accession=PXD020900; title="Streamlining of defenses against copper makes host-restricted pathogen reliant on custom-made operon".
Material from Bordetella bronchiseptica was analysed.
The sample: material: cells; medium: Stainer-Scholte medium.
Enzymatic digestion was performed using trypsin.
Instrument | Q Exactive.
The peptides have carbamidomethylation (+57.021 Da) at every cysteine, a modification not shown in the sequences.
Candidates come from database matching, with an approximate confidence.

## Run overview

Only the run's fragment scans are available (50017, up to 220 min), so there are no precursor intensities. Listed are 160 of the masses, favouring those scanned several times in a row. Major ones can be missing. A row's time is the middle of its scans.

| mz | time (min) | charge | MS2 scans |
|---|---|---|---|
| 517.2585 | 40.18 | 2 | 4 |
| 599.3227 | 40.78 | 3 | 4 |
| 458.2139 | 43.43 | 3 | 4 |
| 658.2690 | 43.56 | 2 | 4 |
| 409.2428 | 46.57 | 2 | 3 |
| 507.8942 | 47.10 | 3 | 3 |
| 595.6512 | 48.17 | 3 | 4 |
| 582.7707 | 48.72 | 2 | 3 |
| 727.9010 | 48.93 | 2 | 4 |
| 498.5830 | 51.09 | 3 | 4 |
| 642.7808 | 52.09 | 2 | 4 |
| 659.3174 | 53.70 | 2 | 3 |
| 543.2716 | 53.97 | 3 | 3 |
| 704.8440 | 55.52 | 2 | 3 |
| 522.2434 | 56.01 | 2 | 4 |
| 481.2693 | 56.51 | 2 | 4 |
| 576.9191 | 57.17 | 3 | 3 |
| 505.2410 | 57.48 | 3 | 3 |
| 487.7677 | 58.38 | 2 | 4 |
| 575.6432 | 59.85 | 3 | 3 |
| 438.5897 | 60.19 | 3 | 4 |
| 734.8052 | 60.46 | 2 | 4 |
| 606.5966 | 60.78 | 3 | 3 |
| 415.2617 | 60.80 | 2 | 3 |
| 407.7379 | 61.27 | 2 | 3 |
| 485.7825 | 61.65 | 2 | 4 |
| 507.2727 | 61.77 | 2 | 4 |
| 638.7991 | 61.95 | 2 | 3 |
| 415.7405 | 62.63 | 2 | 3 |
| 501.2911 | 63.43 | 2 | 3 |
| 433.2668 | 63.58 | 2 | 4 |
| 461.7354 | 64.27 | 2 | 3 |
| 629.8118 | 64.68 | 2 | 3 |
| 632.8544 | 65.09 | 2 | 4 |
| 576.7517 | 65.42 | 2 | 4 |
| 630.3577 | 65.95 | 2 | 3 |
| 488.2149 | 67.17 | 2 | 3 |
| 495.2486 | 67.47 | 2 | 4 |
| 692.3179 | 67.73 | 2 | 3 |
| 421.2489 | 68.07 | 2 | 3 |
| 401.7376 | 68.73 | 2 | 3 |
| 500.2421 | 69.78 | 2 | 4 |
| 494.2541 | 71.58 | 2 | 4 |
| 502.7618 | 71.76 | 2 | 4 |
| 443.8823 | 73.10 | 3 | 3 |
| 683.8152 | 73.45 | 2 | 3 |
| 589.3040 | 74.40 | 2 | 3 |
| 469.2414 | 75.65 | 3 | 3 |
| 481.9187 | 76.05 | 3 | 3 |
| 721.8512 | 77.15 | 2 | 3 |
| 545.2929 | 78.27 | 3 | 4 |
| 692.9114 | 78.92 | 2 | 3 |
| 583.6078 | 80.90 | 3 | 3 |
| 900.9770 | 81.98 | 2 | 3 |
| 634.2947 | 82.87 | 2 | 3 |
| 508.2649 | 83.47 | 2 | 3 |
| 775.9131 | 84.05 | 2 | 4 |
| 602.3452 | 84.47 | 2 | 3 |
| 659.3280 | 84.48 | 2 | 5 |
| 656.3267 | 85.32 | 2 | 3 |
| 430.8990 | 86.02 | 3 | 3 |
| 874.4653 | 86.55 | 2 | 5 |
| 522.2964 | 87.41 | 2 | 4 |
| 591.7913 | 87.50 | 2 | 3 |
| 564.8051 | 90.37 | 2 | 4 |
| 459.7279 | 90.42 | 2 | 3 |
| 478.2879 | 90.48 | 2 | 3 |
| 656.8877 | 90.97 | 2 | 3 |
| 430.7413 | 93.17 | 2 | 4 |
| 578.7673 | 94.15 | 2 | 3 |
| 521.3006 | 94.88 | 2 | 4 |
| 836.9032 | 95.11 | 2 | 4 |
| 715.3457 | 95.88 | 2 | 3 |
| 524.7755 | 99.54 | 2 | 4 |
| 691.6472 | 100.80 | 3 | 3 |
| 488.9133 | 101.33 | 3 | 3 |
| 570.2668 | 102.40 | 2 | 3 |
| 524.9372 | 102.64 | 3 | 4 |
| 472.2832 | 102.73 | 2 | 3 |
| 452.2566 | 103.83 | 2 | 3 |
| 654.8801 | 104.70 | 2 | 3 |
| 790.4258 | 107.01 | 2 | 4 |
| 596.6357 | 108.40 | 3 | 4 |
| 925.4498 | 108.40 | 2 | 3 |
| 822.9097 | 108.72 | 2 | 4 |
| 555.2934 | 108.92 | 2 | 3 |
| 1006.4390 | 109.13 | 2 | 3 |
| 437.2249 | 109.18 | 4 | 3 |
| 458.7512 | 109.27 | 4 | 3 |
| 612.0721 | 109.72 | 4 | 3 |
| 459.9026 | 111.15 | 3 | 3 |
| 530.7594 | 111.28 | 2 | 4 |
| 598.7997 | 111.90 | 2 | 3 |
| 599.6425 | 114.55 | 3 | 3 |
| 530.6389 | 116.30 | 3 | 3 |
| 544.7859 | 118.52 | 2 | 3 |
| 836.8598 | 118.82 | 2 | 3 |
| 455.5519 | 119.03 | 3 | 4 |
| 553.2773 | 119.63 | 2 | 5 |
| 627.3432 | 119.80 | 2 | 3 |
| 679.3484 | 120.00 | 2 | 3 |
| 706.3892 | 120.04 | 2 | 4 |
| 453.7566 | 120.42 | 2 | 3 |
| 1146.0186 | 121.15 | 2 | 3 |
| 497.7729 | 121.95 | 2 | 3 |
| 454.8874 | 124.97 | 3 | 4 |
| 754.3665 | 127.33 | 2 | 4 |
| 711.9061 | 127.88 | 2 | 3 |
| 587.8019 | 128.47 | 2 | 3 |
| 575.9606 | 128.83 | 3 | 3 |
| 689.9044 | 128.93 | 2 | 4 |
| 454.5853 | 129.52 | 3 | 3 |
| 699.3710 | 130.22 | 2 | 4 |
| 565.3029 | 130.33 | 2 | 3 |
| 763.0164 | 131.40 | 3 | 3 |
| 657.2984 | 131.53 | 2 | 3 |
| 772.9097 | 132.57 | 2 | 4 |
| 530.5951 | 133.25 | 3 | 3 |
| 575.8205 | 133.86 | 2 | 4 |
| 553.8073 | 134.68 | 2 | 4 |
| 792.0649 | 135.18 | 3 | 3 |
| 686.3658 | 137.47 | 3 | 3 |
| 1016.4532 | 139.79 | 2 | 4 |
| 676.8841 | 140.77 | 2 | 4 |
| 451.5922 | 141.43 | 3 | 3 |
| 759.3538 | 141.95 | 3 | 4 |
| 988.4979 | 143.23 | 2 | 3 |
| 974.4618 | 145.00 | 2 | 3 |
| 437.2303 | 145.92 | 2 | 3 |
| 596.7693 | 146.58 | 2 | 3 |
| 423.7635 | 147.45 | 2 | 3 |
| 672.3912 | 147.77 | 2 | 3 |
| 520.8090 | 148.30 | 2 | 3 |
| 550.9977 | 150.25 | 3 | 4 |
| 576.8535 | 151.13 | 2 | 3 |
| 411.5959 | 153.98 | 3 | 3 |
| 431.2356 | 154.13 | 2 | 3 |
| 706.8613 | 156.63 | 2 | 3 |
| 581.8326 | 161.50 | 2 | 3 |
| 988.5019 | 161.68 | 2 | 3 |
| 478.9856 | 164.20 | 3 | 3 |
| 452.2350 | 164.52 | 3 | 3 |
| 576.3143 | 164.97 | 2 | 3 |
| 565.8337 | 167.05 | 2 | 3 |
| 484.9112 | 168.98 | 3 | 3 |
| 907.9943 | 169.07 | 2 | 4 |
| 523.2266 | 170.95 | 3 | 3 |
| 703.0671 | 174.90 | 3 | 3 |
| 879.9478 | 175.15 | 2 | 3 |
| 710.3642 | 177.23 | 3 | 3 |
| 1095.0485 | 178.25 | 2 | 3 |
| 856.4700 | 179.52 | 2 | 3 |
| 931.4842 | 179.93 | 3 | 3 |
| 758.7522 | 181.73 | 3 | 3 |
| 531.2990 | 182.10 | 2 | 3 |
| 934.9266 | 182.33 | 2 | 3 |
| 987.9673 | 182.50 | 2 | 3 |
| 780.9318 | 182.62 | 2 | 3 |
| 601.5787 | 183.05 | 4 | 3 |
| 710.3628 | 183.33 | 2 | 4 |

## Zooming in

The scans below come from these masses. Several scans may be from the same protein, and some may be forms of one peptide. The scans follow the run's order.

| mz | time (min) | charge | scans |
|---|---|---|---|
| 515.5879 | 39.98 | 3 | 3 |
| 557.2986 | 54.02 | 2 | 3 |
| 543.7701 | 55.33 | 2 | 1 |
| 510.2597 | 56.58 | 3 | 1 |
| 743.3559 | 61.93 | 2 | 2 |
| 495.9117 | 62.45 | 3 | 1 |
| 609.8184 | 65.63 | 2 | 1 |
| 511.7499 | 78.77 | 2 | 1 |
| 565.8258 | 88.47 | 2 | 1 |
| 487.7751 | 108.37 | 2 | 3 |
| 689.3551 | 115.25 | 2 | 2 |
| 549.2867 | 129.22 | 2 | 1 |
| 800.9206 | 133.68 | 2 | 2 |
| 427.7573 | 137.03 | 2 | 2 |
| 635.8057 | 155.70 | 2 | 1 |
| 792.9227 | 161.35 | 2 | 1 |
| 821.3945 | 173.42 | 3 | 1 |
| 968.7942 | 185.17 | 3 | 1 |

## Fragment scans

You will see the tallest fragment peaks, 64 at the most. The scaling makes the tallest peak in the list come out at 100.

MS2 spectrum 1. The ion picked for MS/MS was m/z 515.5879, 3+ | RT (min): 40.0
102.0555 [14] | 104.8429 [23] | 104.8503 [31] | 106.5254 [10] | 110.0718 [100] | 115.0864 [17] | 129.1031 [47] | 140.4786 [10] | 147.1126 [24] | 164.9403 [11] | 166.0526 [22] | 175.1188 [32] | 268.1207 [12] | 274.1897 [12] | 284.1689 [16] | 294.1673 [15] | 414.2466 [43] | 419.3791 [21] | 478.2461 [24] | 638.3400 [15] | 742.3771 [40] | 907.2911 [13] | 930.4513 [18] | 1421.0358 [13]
Ions assigned: [(110.0718, "imm. H"), (414.2466, "y4-64"), (742.3771, "b6"), (175.1188, "y1"), (478.2461, "y4"), (930.4513, "b8"), (638.3400, "y6-64"), (102.0555, "imm. E"), (274.1897, "y2")]
Proposed sequence: VREELDTSHGM[+15.9949]VR
How sure: fairly high, 90%
Protein: Peptide methionine sulfoxide reductase MsrB (msrB, A0ABR4RKE4)

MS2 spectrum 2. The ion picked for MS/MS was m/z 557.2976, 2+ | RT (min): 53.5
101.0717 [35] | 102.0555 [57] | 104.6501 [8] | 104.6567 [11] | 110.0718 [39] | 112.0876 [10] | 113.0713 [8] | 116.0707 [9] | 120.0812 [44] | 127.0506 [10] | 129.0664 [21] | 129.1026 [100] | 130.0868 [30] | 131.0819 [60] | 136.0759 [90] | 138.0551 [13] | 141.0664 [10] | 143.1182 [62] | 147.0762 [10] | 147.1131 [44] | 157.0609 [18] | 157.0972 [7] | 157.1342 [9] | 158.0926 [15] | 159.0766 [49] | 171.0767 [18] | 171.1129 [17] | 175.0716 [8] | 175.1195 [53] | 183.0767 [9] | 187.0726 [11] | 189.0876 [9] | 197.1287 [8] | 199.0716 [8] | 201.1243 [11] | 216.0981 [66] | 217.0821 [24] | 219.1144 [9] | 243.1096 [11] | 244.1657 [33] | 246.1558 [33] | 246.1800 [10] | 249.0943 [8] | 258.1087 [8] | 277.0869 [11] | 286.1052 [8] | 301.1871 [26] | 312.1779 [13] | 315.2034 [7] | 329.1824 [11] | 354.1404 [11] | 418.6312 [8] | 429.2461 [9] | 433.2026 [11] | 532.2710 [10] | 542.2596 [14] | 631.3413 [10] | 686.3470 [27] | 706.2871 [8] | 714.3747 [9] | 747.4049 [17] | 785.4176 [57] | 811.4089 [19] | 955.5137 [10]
Ions assigned: [(129.1026, "y1-18"), (216.0981, "b3"), (131.0819, "a2"), (102.0555, "imm. E"), (785.4176, "y7"), (159.0766, "b2"), (147.1131, "y1"), (101.0717, "imm. Q"), (244.1657, "y2"), (130.0868, "y1-17"), (686.3470, "y6"), (301.1871, "a4"), (329.1824, "b4"), (955.5137, "y9"), (141.0664, "b2-18"), (429.2461, "y4"), (315.2034, "y3")]
Proposed sequence: SAGIVEQNAPK
How sure: high, 99%
Protein: UDP-3-O-acyl-N-acetylglucosamine deacetylase (lpxC, Q7WFS8)

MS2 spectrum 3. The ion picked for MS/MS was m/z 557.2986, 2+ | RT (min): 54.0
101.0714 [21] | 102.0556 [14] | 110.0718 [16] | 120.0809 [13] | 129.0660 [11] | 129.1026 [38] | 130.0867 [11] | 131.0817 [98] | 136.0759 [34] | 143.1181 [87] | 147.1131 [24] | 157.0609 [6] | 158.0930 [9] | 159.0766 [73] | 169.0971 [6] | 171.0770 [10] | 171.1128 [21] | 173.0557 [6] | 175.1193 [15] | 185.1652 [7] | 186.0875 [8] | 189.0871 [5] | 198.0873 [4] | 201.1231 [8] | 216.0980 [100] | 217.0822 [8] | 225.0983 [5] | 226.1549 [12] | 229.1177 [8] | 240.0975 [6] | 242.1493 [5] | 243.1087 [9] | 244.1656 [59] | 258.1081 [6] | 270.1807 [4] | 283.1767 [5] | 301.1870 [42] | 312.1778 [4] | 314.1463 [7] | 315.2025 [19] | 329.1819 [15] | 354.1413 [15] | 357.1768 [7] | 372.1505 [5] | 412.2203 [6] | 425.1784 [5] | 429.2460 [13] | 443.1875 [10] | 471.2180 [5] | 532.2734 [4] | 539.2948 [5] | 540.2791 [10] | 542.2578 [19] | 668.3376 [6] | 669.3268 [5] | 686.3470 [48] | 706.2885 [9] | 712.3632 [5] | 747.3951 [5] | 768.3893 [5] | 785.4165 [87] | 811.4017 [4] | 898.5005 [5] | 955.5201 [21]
Same precursor as scan 2. The peaks in common include scan 2's b4, y1, y2, y3, y4, y6, y7 and y9.
Ions assigned: [(216.0980, "b3"), (131.0817, "a2"), (143.1181, "int GI-28"), (785.4165, "y7"), (159.0766, "b2"), (244.1656, "y2"), (686.3470, "y6"), (301.1870, "a4"), (129.1026, "y1-18"), (147.1131, "y1"), (955.5201, "y9"), (171.1128, "int GI"), (101.0714, "imm. Q"), (315.2025, "y3"), (329.1819, "b4"), (354.1413, "int EQN-18"), (102.0556, "imm. E"), (429.2460, "y4"), (226.1549, "y2-18"), (129.0660, "int AG"), (130.0867, "y1-17"), (443.1875, "int EQNA"), (540.2791, "y5-17"), (243.1087, "int QN"), (158.0930, "int NA-28"), (229.1177, "int VE"), (201.1231, "int VE-28"), (186.0875, "int NA"), (314.1463, "int QNA"), (357.1768, "int VEQ"), (258.1081, "int EQ"), (169.0971, "int AP"), (412.2203, "y4-17"), (240.0975, "int EQ-18"), (768.3893, "y7-17"), (242.1493, "int AGI"), (898.5005, "y8"), (471.2180, "int VEQN"), (669.3268, "y6-17"), (372.1505, "int EQN"), (198.0873, "b3-18"), (270.1807, "int GIV")]
Proposed sequence: SAGIVEQNAPK
How sure: high, 99%
Protein: UDP-3-O-acyl-N-acetylglucosamine deacetylase (lpxC, Q7WFS8)

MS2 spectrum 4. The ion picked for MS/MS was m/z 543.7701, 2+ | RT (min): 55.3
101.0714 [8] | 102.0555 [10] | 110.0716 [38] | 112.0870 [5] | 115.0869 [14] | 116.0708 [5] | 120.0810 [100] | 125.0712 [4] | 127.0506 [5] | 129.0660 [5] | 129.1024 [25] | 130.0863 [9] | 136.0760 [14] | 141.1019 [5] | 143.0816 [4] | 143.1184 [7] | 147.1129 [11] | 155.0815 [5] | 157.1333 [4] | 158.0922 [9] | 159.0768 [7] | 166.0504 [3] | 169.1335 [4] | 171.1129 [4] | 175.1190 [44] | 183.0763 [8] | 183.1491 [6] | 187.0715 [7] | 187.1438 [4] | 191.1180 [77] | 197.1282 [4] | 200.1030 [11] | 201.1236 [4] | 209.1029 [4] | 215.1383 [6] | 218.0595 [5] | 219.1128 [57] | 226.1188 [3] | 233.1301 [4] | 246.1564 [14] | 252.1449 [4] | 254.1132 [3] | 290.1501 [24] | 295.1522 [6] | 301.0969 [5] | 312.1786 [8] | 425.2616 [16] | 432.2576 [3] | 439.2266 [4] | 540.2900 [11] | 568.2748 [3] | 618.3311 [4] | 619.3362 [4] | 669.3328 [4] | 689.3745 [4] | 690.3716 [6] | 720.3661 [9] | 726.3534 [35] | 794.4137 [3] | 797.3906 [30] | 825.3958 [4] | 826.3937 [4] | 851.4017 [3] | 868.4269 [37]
Ions assigned: [(120.0810, "imm. F"), (191.1180, "a2"), (219.1128, "b2"), (175.1190, "y1"), (110.0716, "imm. H"), (868.4269, "y8"), (726.3534, "y6"), (797.3906, "y7"), (290.1501, "b3"), (425.2616, "y3"), (115.0869, "int AA-28"), (200.1030, "int AAG"), (540.2900, "y4"), (102.0555, "imm. E"), (158.0922, "y1-17"), (312.1786, "y2"), (101.0714, "int AG-28"), (187.0715, "int GE"), (159.0768, "int GE-28"), (295.1522, "y2-17"), (129.0660, "int AG"), (112.0870, "imm. R-17"), (143.0816, "int AA"), (669.3328, "y5"), (851.4017, "y8-17")]
Proposed sequence: AFAAGEDIHR
How sure: high, 99%
Protein: DNA polymerase I (polA, A0ABR4REW5)

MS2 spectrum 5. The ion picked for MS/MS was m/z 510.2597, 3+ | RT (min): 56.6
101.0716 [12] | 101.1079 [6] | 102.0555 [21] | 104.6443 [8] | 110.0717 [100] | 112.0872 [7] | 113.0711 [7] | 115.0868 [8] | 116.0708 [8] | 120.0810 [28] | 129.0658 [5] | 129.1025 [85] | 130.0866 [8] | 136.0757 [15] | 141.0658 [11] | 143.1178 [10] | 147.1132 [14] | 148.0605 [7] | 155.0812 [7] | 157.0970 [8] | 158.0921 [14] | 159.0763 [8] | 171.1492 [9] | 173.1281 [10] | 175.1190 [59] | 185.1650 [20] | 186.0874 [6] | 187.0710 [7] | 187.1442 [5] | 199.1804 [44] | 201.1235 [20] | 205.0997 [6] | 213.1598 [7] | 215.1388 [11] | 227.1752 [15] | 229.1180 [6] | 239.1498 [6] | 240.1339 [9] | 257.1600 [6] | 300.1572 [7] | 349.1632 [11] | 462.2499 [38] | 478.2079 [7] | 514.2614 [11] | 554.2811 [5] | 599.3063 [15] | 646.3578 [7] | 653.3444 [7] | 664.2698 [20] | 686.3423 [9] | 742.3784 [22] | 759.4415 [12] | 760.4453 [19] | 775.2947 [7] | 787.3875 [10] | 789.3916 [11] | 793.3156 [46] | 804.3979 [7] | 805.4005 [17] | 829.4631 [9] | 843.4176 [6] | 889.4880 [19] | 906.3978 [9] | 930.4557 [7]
Compared with scan 1, this peptide measures about 15.98 Da lighter. Shared peaks include that scan's b6, b8 and y1. Moved by the same mass: that scan's y4 to 462.2499.
Ions assigned: [(110.0717, "imm. H"), (175.1190, "y1"), (462.2499, "y4"), (120.0810, "b2-17^2"), (742.3784, "b6"), (102.0555, "imm. E"), (599.3063, "y5"), (158.0921, "y1-17"), (514.2614, "b4"), (787.3875, "y7"), (686.3423, "y6"), (930.4557, "b8"), (300.1572, "y5^2"), (112.0872, "imm. R-17"), (843.4176, "b7"), (257.1600, "y2-17"), (239.1498, "b2-17")]
Proposed sequence: VREELDTSHGMVR
How sure: fairly high, 90%
Protein: Peptide methionine sulfoxide reductase MsrB (msrB, A0ABR4RKE4)

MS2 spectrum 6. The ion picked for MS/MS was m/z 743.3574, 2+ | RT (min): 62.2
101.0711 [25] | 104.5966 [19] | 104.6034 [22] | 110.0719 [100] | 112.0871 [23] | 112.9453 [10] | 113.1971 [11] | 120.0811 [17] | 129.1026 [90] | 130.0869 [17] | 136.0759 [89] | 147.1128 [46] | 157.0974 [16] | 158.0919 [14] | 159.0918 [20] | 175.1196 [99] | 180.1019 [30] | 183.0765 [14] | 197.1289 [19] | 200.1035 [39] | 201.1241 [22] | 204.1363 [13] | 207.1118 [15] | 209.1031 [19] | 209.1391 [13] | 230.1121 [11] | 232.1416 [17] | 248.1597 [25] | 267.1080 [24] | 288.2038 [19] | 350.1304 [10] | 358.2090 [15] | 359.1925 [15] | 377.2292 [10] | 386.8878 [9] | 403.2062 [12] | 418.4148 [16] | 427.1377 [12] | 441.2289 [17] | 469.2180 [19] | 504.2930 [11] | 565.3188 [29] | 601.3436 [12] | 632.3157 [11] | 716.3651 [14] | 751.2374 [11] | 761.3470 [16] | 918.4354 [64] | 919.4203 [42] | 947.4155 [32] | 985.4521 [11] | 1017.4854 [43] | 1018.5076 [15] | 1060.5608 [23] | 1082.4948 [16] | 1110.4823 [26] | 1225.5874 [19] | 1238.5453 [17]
Ions assigned: [(110.0719, "imm. H"), (175.1196, "y1"), (918.4354, "y8"), (1017.4854, "y9"), (101.0711, "imm. Q"), (112.0871, "imm. R-17"), (469.2180, "b4"), (197.1289, "b2-64"), (1225.5874, "y11"), (441.2289, "a4"), (158.0919, "y1-17"), (716.3651, "y6"), (601.3436, "y5"), (504.2930, "b5-64")]
Proposed sequence: IM[+15.9949]AHVSDDANLQR
How sure: fairly high, 90%
Protein: DNA polymerase I (polA, A0ABR4REW5)

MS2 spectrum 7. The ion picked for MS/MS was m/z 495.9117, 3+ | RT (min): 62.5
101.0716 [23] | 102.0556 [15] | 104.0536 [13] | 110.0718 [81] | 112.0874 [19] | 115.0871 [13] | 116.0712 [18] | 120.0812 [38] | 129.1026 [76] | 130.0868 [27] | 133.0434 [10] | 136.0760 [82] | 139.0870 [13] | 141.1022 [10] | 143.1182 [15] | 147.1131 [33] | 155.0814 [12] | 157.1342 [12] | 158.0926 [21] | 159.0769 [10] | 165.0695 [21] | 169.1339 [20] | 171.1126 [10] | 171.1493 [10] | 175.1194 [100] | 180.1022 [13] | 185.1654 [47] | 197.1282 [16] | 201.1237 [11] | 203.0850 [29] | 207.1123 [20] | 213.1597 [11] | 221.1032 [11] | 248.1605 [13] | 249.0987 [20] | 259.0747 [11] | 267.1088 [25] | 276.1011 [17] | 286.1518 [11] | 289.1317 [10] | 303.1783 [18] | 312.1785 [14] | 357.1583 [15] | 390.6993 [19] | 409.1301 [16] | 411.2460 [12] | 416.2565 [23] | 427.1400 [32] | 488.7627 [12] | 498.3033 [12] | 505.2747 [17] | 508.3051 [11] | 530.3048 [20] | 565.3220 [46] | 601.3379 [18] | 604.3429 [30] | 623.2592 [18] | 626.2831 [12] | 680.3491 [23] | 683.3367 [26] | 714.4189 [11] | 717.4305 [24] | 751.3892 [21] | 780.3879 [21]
Ions assigned: [(175.1194, "y1"), (110.0718, "imm. H"), (101.0716, "imm. Q"), (416.2565, "y3"), (158.0926, "y1-17"), (530.3048, "y4"), (112.0874, "imm. R-17"), (601.3379, "y5"), (303.1783, "y2"), (197.1282, "b2-64"), (104.0536, "imm. M"), (286.1518, "y2-17")]
Proposed sequence: IM[+15.9949]AHVSDDANLQR
How sure: fairly high, 90%
Protein: DNA polymerase I (polA, A0ABR4REW5)

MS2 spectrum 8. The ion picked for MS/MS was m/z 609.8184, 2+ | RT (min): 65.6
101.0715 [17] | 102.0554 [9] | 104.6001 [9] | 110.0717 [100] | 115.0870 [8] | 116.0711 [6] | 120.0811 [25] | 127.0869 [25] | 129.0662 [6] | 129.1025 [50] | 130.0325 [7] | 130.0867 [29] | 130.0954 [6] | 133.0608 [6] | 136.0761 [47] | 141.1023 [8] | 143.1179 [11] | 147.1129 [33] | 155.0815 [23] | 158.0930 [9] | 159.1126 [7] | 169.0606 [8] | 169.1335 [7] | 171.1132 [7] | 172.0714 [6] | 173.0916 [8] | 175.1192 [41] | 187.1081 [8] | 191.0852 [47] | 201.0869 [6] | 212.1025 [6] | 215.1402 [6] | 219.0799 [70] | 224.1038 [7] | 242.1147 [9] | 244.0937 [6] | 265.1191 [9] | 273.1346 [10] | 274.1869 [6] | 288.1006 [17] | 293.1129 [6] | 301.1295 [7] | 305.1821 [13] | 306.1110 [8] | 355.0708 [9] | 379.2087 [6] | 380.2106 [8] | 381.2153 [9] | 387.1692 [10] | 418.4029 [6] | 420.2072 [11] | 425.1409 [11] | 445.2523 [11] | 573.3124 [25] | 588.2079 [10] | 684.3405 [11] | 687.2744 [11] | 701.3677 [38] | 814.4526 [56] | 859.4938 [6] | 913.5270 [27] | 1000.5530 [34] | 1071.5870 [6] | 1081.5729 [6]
Ions assigned: [(219.0799, "b2"), (814.4526, "y7"), (191.0852, "a2"), (175.1192, "y1"), (701.3677, "y6"), (1000.5530, "y9"), (913.5270, "y8"), (573.3124, "y5"), (155.0815, "b2-64"), (288.1006, "b3-18"), (101.0715, "imm. Q"), (445.2523, "y4"), (684.3405, "y6-17"), (387.1692, "b4-18"), (158.0930, "y1-17"), (242.1147, "b3-64"), (306.1110, "b3"), (1071.5870, "y10"), (274.1869, "y2")]
Proposed sequence: M[+15.9949]ASVLQQGNVR
How sure: high, 99%
Protein: UDP-3-O-acyl-N-acetylglucosamine deacetylase (lpxC, Q7WFS8)

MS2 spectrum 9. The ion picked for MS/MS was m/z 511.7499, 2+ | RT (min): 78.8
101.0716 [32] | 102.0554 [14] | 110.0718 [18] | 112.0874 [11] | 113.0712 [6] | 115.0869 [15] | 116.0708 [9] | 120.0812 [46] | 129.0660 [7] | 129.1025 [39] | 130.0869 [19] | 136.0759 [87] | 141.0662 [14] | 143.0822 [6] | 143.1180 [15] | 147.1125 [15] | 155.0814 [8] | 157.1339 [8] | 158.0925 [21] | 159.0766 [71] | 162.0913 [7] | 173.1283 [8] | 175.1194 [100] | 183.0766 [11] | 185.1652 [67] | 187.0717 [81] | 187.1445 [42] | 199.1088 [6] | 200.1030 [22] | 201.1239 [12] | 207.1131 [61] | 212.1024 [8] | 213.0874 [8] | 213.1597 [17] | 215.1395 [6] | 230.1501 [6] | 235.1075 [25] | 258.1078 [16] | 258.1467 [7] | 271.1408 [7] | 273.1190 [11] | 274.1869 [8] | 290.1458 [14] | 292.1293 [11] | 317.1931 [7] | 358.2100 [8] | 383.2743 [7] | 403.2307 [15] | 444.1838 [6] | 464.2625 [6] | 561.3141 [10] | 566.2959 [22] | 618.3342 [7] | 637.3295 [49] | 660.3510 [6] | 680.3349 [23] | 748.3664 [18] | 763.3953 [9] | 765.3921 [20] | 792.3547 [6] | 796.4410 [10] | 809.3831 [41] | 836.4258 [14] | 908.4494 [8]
Ions assigned: [(175.1194, "y1"), (136.0759, "imm. Y"), (187.0717, "b2"), (159.0766, "a2"), (207.1131, "int AY-28"), (637.3295, "y5"), (101.0716, "imm. Q"), (235.1075, "int AY"), (566.2959, "y4"), (200.1030, "int AQ"), (158.0925, "y1-17"), (765.3921, "y6"), (748.3664, "y6-17"), (258.1078, "b3"), (403.2307, "y3"), (115.0869, "int AA-28"), (836.4258, "y7"), (290.1458, "y2"), (273.1190, "y2-17"), (112.0874, "imm. R-17"), (271.1408, "int AAQ"), (143.0822, "int AA")]
Proposed sequence: DAAQAYIDR
How sure: high, 99%
Protein: DNA polymerase I (polA, A0ABR4REW5)

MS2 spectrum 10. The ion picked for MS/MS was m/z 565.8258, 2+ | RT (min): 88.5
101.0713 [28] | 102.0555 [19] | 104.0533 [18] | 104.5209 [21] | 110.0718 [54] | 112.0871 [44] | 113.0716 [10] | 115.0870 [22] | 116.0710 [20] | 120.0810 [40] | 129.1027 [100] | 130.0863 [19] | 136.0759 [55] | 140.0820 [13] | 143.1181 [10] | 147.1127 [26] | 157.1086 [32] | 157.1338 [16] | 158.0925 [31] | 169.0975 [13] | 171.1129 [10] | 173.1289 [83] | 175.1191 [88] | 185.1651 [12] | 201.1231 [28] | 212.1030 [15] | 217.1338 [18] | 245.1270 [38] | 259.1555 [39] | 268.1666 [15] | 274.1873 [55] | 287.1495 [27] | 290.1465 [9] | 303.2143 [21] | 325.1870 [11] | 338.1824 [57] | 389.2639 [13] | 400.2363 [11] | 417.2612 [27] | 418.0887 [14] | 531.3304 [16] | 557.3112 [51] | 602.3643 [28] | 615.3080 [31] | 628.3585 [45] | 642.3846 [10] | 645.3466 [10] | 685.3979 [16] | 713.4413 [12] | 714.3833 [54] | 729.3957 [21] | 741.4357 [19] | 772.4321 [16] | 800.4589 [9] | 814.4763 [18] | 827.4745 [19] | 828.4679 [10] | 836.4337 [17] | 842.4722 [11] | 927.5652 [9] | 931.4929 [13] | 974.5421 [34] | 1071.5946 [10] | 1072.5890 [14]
Ions assigned: [(175.1191, "y1"), (714.3833, "y6"), (557.3112, "parent-17^2"), (628.3585, "b5"), (112.0871, "imm. R-17"), (120.0810, "imm. F"), (245.1270, "y2-17"), (974.5421, "y8"), (157.1086, "y1-18"), (158.0925, "y1-17"), (101.0713, "imm. Q"), (287.1495, "b2-17"), (417.2612, "b3"), (827.4745, "y7"), (741.4357, "b6"), (389.2639, "a3"), (713.4413, "a6"), (400.2363, "b3-17"), (325.1870, "int LPN")]
Proposed sequence: RFLPNLQSR
How sure: high, 99%
Protein: Large ribosomal subunit protein bL28 (rpmB, Q7WH39)

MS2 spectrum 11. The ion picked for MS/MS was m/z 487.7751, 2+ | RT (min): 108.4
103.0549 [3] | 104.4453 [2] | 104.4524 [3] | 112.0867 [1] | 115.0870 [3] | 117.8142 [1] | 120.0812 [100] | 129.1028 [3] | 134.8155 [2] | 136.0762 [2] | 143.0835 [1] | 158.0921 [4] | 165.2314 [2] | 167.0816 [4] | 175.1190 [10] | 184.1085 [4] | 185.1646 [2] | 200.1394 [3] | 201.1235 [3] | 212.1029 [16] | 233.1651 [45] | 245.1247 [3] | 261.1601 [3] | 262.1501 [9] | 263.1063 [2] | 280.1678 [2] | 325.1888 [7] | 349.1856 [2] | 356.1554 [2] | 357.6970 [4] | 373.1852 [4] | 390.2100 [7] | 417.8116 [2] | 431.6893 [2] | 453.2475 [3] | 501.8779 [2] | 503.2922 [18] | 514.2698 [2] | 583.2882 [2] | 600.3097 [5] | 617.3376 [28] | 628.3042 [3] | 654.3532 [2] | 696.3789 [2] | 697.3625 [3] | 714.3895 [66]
Relative to scan 10, this peptide measures about 156.10 Da lighter. The peaks in common include that scan's y1 and y6. Shifted by that mass: that scan's b3 to 261.1601 (b2 here).
Ions assigned: [(120.0812, "imm. F"), (714.3895, "y6"), (233.1651, "a2"), (617.3376, "y5"), (503.2922, "y4"), (212.1029, "int PN"), (175.1190, "y1"), (262.1501, "y2"), (325.1888, "int LPN"), (390.2100, "y3"), (600.3097, "y5-17"), (184.1085, "int PN-28"), (357.6970, "y6^2"), (158.0921, "y1-17"), (373.1852, "y3-17"), (261.1601, "b2"), (697.3625, "y6-17"), (453.2475, "int PNLQ"), (245.1247, "y2-17"), (349.1856, "y6-17^2"), (112.0867, "imm. R-17")]
Proposed sequence: FLPNLQSR
How sure: high, 99%
Protein: Large ribosomal subunit protein bL28 (rpmB, Q7WH39)

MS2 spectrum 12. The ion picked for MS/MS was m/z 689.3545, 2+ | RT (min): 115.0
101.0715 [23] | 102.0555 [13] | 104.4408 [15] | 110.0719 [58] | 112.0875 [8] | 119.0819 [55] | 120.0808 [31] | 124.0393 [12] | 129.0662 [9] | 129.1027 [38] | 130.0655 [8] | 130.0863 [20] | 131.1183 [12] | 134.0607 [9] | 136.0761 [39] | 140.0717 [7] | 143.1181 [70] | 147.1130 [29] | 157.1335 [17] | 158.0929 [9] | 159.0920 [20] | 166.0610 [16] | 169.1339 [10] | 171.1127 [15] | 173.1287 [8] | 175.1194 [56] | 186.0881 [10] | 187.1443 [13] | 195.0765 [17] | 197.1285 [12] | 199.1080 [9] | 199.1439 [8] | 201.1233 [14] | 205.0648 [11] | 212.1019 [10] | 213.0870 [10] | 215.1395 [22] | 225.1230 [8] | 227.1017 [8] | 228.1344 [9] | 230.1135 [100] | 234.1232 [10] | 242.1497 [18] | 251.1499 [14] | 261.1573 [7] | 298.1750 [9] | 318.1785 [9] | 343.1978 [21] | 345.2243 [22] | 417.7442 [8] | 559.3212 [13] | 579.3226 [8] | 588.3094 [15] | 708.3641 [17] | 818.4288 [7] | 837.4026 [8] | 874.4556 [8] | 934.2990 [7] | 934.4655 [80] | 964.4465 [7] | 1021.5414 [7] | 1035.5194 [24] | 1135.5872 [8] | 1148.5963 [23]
Ions assigned: [(230.1135, "b2"), (934.4655, "y8"), (175.1194, "y1"), (136.0761, "imm. Y"), (1035.5194, "y9"), (101.0715, "imm. Q"), (1148.5963, "y10"), (345.2243, "y3"), (343.1978, "b3"), (242.1497, "int AVA"), (708.3641, "y6"), (102.0555, "imm. E"), (213.0870, "b2-17"), (212.1019, "b2-18"), (158.0929, "y1-17"), (112.0875, "imm. R-17"), (579.3226, "y5"), (837.4026, "y7")]
Proposed sequence: TQLTPEEYAVAR
How sure: high, 99%
Protein: Peptide methionine sulfoxide reductase MsrB (msrB, A0ABR4RKE4)

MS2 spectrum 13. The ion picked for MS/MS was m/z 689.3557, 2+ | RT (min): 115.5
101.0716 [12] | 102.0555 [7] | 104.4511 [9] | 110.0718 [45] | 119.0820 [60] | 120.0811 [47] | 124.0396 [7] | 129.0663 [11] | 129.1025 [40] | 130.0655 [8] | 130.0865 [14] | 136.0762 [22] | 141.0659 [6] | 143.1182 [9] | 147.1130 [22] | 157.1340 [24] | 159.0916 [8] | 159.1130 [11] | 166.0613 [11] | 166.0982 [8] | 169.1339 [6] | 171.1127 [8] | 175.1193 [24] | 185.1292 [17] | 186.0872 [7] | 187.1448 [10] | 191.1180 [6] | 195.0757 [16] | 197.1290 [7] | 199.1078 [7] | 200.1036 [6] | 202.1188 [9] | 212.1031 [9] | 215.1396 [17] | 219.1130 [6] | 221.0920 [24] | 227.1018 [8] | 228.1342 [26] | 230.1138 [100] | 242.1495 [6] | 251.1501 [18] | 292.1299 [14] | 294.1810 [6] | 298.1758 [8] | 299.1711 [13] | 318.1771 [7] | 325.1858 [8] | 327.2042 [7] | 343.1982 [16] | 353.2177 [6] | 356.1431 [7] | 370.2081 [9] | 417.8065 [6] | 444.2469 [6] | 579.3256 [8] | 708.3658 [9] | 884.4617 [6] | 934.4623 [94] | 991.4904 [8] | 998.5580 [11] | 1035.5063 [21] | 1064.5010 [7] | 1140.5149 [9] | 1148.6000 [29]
The same precursor as scan 12. Recurring here: that scan's b2, b3, y1, y5, y6, y8, y9 and y10.
Ions assigned: [(230.1138, "b2"), (934.4623, "y8"), (1148.6000, "y10"), (175.1193, "y1"), (136.0762, "imm. Y"), (1035.5063, "y9"), (343.1982, "b3"), (101.0716, "imm. Q"), (202.1188, "a2"), (708.3658, "y6"), (212.1031, "b2-18"), (579.3256, "y5"), (325.1858, "b3-18"), (102.0555, "imm. E"), (356.1431, "int PEE"), (242.1495, "int AVA"), (444.2469, "b4")]
Proposed sequence: TQLTPEEYAVAR
How sure: high, 99%
Protein: Peptide methionine sulfoxide reductase MsrB (msrB, A0ABR4RKE4)

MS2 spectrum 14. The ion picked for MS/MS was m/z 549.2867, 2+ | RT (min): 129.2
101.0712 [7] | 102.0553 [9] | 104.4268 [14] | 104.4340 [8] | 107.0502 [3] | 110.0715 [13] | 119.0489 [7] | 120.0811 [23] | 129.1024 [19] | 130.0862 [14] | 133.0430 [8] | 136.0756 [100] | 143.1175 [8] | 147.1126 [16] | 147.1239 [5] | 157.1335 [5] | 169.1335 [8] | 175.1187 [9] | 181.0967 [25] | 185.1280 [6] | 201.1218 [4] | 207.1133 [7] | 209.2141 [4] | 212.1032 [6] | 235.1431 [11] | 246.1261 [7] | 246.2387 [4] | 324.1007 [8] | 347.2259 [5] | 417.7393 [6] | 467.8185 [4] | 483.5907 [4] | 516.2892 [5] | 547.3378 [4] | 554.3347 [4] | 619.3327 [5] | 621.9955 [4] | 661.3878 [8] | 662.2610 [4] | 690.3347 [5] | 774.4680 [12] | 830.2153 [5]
Ions assigned: [(136.0756, "imm. Y"), (129.1024, "y1-18"), (147.1126, "y1"), (130.0862, "y1-17"), (774.4680, "y7"), (133.0430, "imm. C(cam)"), (661.3878, "y6"), (324.1007, "b2"), (347.2259, "y3"), (547.3378, "y5")]
Proposed sequence: YCINSLSLK
How sure: high, 99%
Protein: Peptide methionine sulfoxide reductase MsrB (msrB, A0ABR4RKE4)

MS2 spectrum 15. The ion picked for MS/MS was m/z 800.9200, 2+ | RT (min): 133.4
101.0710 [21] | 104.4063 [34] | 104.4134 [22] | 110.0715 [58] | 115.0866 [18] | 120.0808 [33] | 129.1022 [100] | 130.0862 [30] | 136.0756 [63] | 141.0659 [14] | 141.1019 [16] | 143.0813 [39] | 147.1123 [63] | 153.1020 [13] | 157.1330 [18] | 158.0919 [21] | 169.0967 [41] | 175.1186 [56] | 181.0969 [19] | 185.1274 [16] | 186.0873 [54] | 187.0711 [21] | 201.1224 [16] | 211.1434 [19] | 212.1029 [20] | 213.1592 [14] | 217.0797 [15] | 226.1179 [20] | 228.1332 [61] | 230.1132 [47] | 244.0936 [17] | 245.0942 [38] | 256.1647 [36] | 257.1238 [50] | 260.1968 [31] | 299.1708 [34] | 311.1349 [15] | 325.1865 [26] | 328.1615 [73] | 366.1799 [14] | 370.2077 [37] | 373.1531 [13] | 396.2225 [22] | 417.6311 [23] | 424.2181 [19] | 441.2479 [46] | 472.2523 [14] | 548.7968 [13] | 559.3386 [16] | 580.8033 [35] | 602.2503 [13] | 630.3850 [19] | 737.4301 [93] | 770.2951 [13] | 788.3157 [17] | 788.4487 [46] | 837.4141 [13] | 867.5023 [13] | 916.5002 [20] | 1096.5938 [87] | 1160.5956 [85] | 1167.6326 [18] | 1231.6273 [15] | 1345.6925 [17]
Ions assigned: [(129.1022, "y1-18"), (1096.5938, "y11-64"), (1160.5956, "y11"), (147.1123, "y1"), (230.1132, "int GTA"), (788.4487, "y8"), (441.2479, "b5"), (143.0813, "b2"), (370.2077, "b4"), (256.1647, "b3"), (580.8033, "y11^2"), (299.1708, "int AIN"), (260.1968, "y2"), (130.0862, "y1-17"), (396.2225, "int INAP"), (101.0710, "imm. Q"), (212.1029, "int GTA-18"), (916.5002, "y9"), (630.3850, "y6"), (424.2181, "b5-17"), (115.0866, "a2"), (1167.6326, "y12-64"), (1345.6925, "y13"), (559.3386, "y5"), (1231.6273, "y12"), (373.1531, "int PM[+15.9949]Q")]
Proposed sequence: AAINAPM[+15.9949]QGTAADLIK
How sure: high, 99%
Protein: DNA polymerase I (polA, A0ABR4REW5)

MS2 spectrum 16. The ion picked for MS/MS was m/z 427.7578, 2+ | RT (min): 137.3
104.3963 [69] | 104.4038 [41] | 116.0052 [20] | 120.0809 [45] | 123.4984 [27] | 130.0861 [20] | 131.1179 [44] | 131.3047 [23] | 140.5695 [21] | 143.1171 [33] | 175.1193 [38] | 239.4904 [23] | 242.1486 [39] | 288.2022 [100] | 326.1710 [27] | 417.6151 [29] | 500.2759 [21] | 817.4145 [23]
Ions assigned: [(288.2022, "y2"), (242.1486, "b2"), (175.1193, "y1"), (326.1710, "int LPD"), (500.2759, "y4")]
Proposed sequence: LQLPDIR
How sure: fairly high, 95%
Protein: DNA polymerase I (polA, A0ABR4REW5)

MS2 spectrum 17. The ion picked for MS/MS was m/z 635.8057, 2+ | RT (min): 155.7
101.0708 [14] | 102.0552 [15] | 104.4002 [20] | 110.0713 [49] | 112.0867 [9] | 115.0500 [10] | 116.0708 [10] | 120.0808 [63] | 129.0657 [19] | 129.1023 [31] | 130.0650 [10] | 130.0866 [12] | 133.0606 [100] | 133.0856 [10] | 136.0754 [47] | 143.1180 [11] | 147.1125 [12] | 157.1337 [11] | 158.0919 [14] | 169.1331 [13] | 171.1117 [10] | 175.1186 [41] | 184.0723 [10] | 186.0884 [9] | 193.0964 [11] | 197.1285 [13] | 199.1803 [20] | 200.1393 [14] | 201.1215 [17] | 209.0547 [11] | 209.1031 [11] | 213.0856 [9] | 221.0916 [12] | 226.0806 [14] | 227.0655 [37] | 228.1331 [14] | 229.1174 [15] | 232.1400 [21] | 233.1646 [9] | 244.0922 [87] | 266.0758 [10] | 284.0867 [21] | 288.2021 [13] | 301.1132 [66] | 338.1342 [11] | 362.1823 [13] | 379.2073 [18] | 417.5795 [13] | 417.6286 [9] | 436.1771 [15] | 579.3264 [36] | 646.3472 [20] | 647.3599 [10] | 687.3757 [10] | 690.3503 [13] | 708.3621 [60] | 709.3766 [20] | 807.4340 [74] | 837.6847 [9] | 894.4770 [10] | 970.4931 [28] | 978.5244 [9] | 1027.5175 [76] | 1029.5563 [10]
Ions assigned: [(244.0922, "b2"), (1027.5175, "y9"), (807.4340, "y7"), (301.1132, "b3"), (120.0808, "imm. F"), (708.3621, "y6"), (136.0754, "imm. Y"), (175.1186, "y1"), (227.0655, "b2-17"), (579.3264, "y5"), (970.4931, "y8"), (284.0867, "b3-17"), (232.1400, "y2"), (379.2073, "y3"), (201.1215, "int TV"), (229.1174, "int VE"), (102.0552, "imm. E"), (101.0708, "imm. Q"), (158.0919, "y1-17"), (226.0806, "b2-18"), (690.3503, "y6-18"), (362.1823, "y3-17"), (221.0916, "int GY"), (193.0964, "int GY-28"), (112.0867, "imm. R-17"), (186.0884, "int QG")]
Proposed sequence: DQGYVETVFGR
How sure: high, 99%
Protein: DNA polymerase I (polA, A0ABR4REW5)

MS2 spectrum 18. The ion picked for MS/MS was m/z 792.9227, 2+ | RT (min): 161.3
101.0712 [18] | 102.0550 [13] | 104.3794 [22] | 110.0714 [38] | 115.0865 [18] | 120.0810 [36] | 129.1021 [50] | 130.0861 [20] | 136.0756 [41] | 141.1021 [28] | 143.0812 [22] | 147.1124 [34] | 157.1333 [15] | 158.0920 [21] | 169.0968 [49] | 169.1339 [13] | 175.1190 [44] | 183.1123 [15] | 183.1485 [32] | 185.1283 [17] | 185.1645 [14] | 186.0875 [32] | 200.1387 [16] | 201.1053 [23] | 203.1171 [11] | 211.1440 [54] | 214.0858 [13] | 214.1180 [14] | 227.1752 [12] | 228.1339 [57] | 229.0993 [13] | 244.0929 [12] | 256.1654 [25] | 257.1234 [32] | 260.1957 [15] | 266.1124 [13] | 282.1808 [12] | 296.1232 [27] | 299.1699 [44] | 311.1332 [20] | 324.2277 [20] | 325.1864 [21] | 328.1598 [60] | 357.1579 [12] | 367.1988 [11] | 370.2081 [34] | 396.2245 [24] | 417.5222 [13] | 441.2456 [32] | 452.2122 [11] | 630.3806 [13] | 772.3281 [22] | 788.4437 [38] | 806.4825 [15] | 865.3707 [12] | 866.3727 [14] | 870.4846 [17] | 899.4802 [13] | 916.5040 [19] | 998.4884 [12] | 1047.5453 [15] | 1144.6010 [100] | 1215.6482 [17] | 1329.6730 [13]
Against scan 15, this peptide measures about 15.99 Da lighter. Shared peaks include scan 15's b3, b4, b5, y1, y2, y6, y8 and y9. Shifted by that mass: that scan's y11 to 1144.6010, y12 to 1215.6482, y13 to 1329.6730.
Ions assigned: [(1144.6010, "y11"), (129.1021, "y1-18"), (299.1699, "int AIN"), (788.4437, "y8"), (147.1124, "y1"), (370.2081, "b4"), (441.2456, "b5"), (256.1654, "b3"), (396.2245, "int INAP"), (143.0812, "b2"), (130.0861, "y1-17"), (916.5040, "y9"), (101.0712, "imm. Q"), (115.0865, "a2"), (1215.6482, "y12"), (260.1957, "y2"), (1047.5453, "y10"), (630.3806, "y6"), (899.4802, "y9-17"), (1329.6730, "y13"), (357.1579, "int PMQ")]
Proposed sequence: AAINAPMQGTAADLIK
How sure: high, 99%
Protein: DNA polymerase I (polA, A0ABR4REW5)

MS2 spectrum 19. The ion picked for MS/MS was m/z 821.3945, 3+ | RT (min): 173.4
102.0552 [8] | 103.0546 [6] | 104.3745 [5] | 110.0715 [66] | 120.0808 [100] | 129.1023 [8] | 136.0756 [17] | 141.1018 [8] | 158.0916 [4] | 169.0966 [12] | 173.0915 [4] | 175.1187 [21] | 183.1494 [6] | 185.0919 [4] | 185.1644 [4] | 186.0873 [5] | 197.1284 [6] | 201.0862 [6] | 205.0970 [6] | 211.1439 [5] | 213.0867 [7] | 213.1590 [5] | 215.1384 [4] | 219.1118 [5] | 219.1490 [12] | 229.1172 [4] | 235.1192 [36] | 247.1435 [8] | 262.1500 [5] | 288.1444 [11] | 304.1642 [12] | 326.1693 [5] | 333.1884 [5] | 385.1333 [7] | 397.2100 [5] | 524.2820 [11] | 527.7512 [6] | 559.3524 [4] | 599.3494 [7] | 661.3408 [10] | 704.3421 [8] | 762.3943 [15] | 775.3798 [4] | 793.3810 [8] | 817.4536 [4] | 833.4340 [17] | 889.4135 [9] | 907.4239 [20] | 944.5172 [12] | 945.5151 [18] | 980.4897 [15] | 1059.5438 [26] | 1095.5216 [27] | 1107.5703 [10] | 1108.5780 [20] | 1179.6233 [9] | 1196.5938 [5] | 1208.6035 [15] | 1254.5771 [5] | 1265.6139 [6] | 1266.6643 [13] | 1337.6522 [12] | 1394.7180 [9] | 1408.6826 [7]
Ions assigned: [(120.0808, "imm. F"), (110.0715, "imm. H"), (235.1192, "b2"), (1095.5216, "y9"), (175.1187, "y1"), (907.4239, "b9"), (833.4340, "y7"), (136.0756, "imm. Y"), (980.4897, "y8"), (762.3943, "y6"), (1208.6035, "y10"), (1337.6522, "y11"), (169.0966, "int PA"), (288.1444, "b3-18"), (524.2820, "y4"), (661.3408, "y5"), (889.4135, "b9-18"), (793.3810, "b8"), (141.1018, "int PA-28"), (102.0552, "imm. E"), (704.3421, "b7-18"), (1408.6826, "y12"), (527.7512, "b10^2"), (201.0862, "int AE"), (219.1118, "int FA"), (1254.5771, "b12"), (186.0873, "int AN"), (397.2100, "int PAID"), (158.0916, "y1-17"), (775.3798, "b8-18"), (173.0915, "int TA"), (229.1172, "int ID")]
Proposed sequence: HPAIDSTANFAEIDFATHSYVR
How sure: high, 99%
Protein: UDP-3-O-acyl-N-acetylglucosamine deacetylase (lpxC, Q7WFS8)
Another precursor seems to contribute: VFGASAYGAQEILASR, charge 2, m/z 820.42; its peaks: b2 247.1435, y2 262.1500, b3 304.1642, y3 333.1884, y5 559.3524, y9 944.5172, y10 1107.5703

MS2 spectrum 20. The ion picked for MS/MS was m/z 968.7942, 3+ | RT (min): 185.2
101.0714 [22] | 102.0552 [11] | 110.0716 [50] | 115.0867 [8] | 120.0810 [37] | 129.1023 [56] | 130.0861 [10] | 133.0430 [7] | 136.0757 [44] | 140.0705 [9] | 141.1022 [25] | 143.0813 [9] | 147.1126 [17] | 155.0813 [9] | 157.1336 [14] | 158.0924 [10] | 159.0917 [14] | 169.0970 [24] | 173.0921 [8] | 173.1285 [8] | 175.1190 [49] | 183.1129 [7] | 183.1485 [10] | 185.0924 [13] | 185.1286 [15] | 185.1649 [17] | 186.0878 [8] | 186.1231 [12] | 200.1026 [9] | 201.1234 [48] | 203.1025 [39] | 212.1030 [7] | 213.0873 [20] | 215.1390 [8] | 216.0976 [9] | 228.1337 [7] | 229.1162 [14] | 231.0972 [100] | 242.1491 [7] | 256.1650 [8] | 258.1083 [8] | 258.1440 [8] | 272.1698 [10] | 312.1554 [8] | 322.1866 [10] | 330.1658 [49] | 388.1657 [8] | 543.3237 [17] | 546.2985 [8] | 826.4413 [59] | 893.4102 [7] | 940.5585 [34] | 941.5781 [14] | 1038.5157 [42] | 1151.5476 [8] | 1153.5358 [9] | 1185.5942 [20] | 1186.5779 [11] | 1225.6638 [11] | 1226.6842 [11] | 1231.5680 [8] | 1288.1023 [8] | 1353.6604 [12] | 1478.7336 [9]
Ions assigned: [(231.0972, "b2"), (826.4413, "y8"), (110.0716, "imm. H"), (175.1190, "y1"), (330.1658, "b3"), (201.1234, "int EV-28"), (1038.5157, "y10"), (203.1025, "a2"), (120.0810, "imm. F"), (1185.5942, "y11"), (213.0873, "b2-18"), (543.3237, "y5"), (229.1162, "int EV"), (102.0552, "imm. E"), (272.1698, "y5^2"), (158.0924, "y1-17"), (322.1866, "int AHL"), (155.0813, "int GP"), (1478.7336, "y14"), (1288.1023, "y23^2"), (1151.5476, "y21^2"), (312.1554, "b3-18"), (1231.5680, "y22^2"), (388.1657, "int LCN"), (228.1337, "int NI"), (133.0430, "imm. C(cam)")]
Proposed sequence: TEVLCNICDAHLGHVFPDGPEPTGLR
How sure: fairly high, 90%
Protein: Peptide methionine sulfoxide reductase MsrB (msrB, A0ABR4RKE4)

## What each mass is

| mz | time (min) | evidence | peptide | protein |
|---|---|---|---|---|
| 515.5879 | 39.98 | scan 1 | VREELDTSHGM[+15.9949]VR | msrB |
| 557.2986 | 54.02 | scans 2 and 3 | SAGIVEQNAPK | lpxC |
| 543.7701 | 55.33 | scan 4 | AFAAGEDIHR | polA |
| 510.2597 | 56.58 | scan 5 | VREELDTSHGMVR | msrB |
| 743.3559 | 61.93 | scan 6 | IM[+15.9949]AHVSDDANLQR | polA |
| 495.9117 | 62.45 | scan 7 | IM[+15.9949]AHVSDDANLQR | polA |
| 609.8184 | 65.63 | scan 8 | M[+15.9949]ASVLQQGNVR | lpxC |
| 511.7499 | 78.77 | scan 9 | DAAQAYIDR | polA |
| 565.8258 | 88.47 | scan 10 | RFLPNLQSR | rpmB |
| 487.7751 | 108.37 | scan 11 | FLPNLQSR | rpmB |
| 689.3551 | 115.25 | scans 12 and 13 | TQLTPEEYAVAR | msrB |
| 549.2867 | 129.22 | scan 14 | YCINSLSLK | msrB |
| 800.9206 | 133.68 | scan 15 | AAINAPM[+15.9949]QGTAADLIK | polA |
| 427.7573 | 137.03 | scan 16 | LQLPDIR | polA |
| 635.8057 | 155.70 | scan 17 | DQGYVETVFGR | polA |
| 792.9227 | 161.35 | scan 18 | AAINAPMQGTAADLIK | polA |
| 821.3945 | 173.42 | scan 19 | HPAIDSTANFAEIDFATHSYVR | lpxC |
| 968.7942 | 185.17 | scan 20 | TEVLCNICDAHLGHVFPDGPEPTGLR | msrB |

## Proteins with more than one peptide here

- Scans 1, 5, 12, 13, 14 and 20: 4 peptides of Peptide methionine sulfoxide reductase MsrB (msrB, A0ABR4RKE4). These scans cover residues 13-24 and 79-126 of its 133 residues.
- Scans 2, 3, 8 and 19: 3 peptides of UDP-3-O-acyl-N-acetylglucosamine deacetylase (lpxC, Q7WFS8). These scans cover residues 62-72, 116-126 and 166-187 of its 307 residues.
- Scans 4, 6, 7, 9, 15, 16, 17 and 18: 6 peptides of DNA polymerase I (polA, A0ABR4REW5). These scans cover residues 720-742, 789-797, 818-828, 830-836 and 849-864 of its 935 residues.
- Scans 10 and 11: 2 peptides of Large ribosomal subunit protein bL28 (rpmB, Q7WH39). These scans cover residues 28-36 of its 78 residues.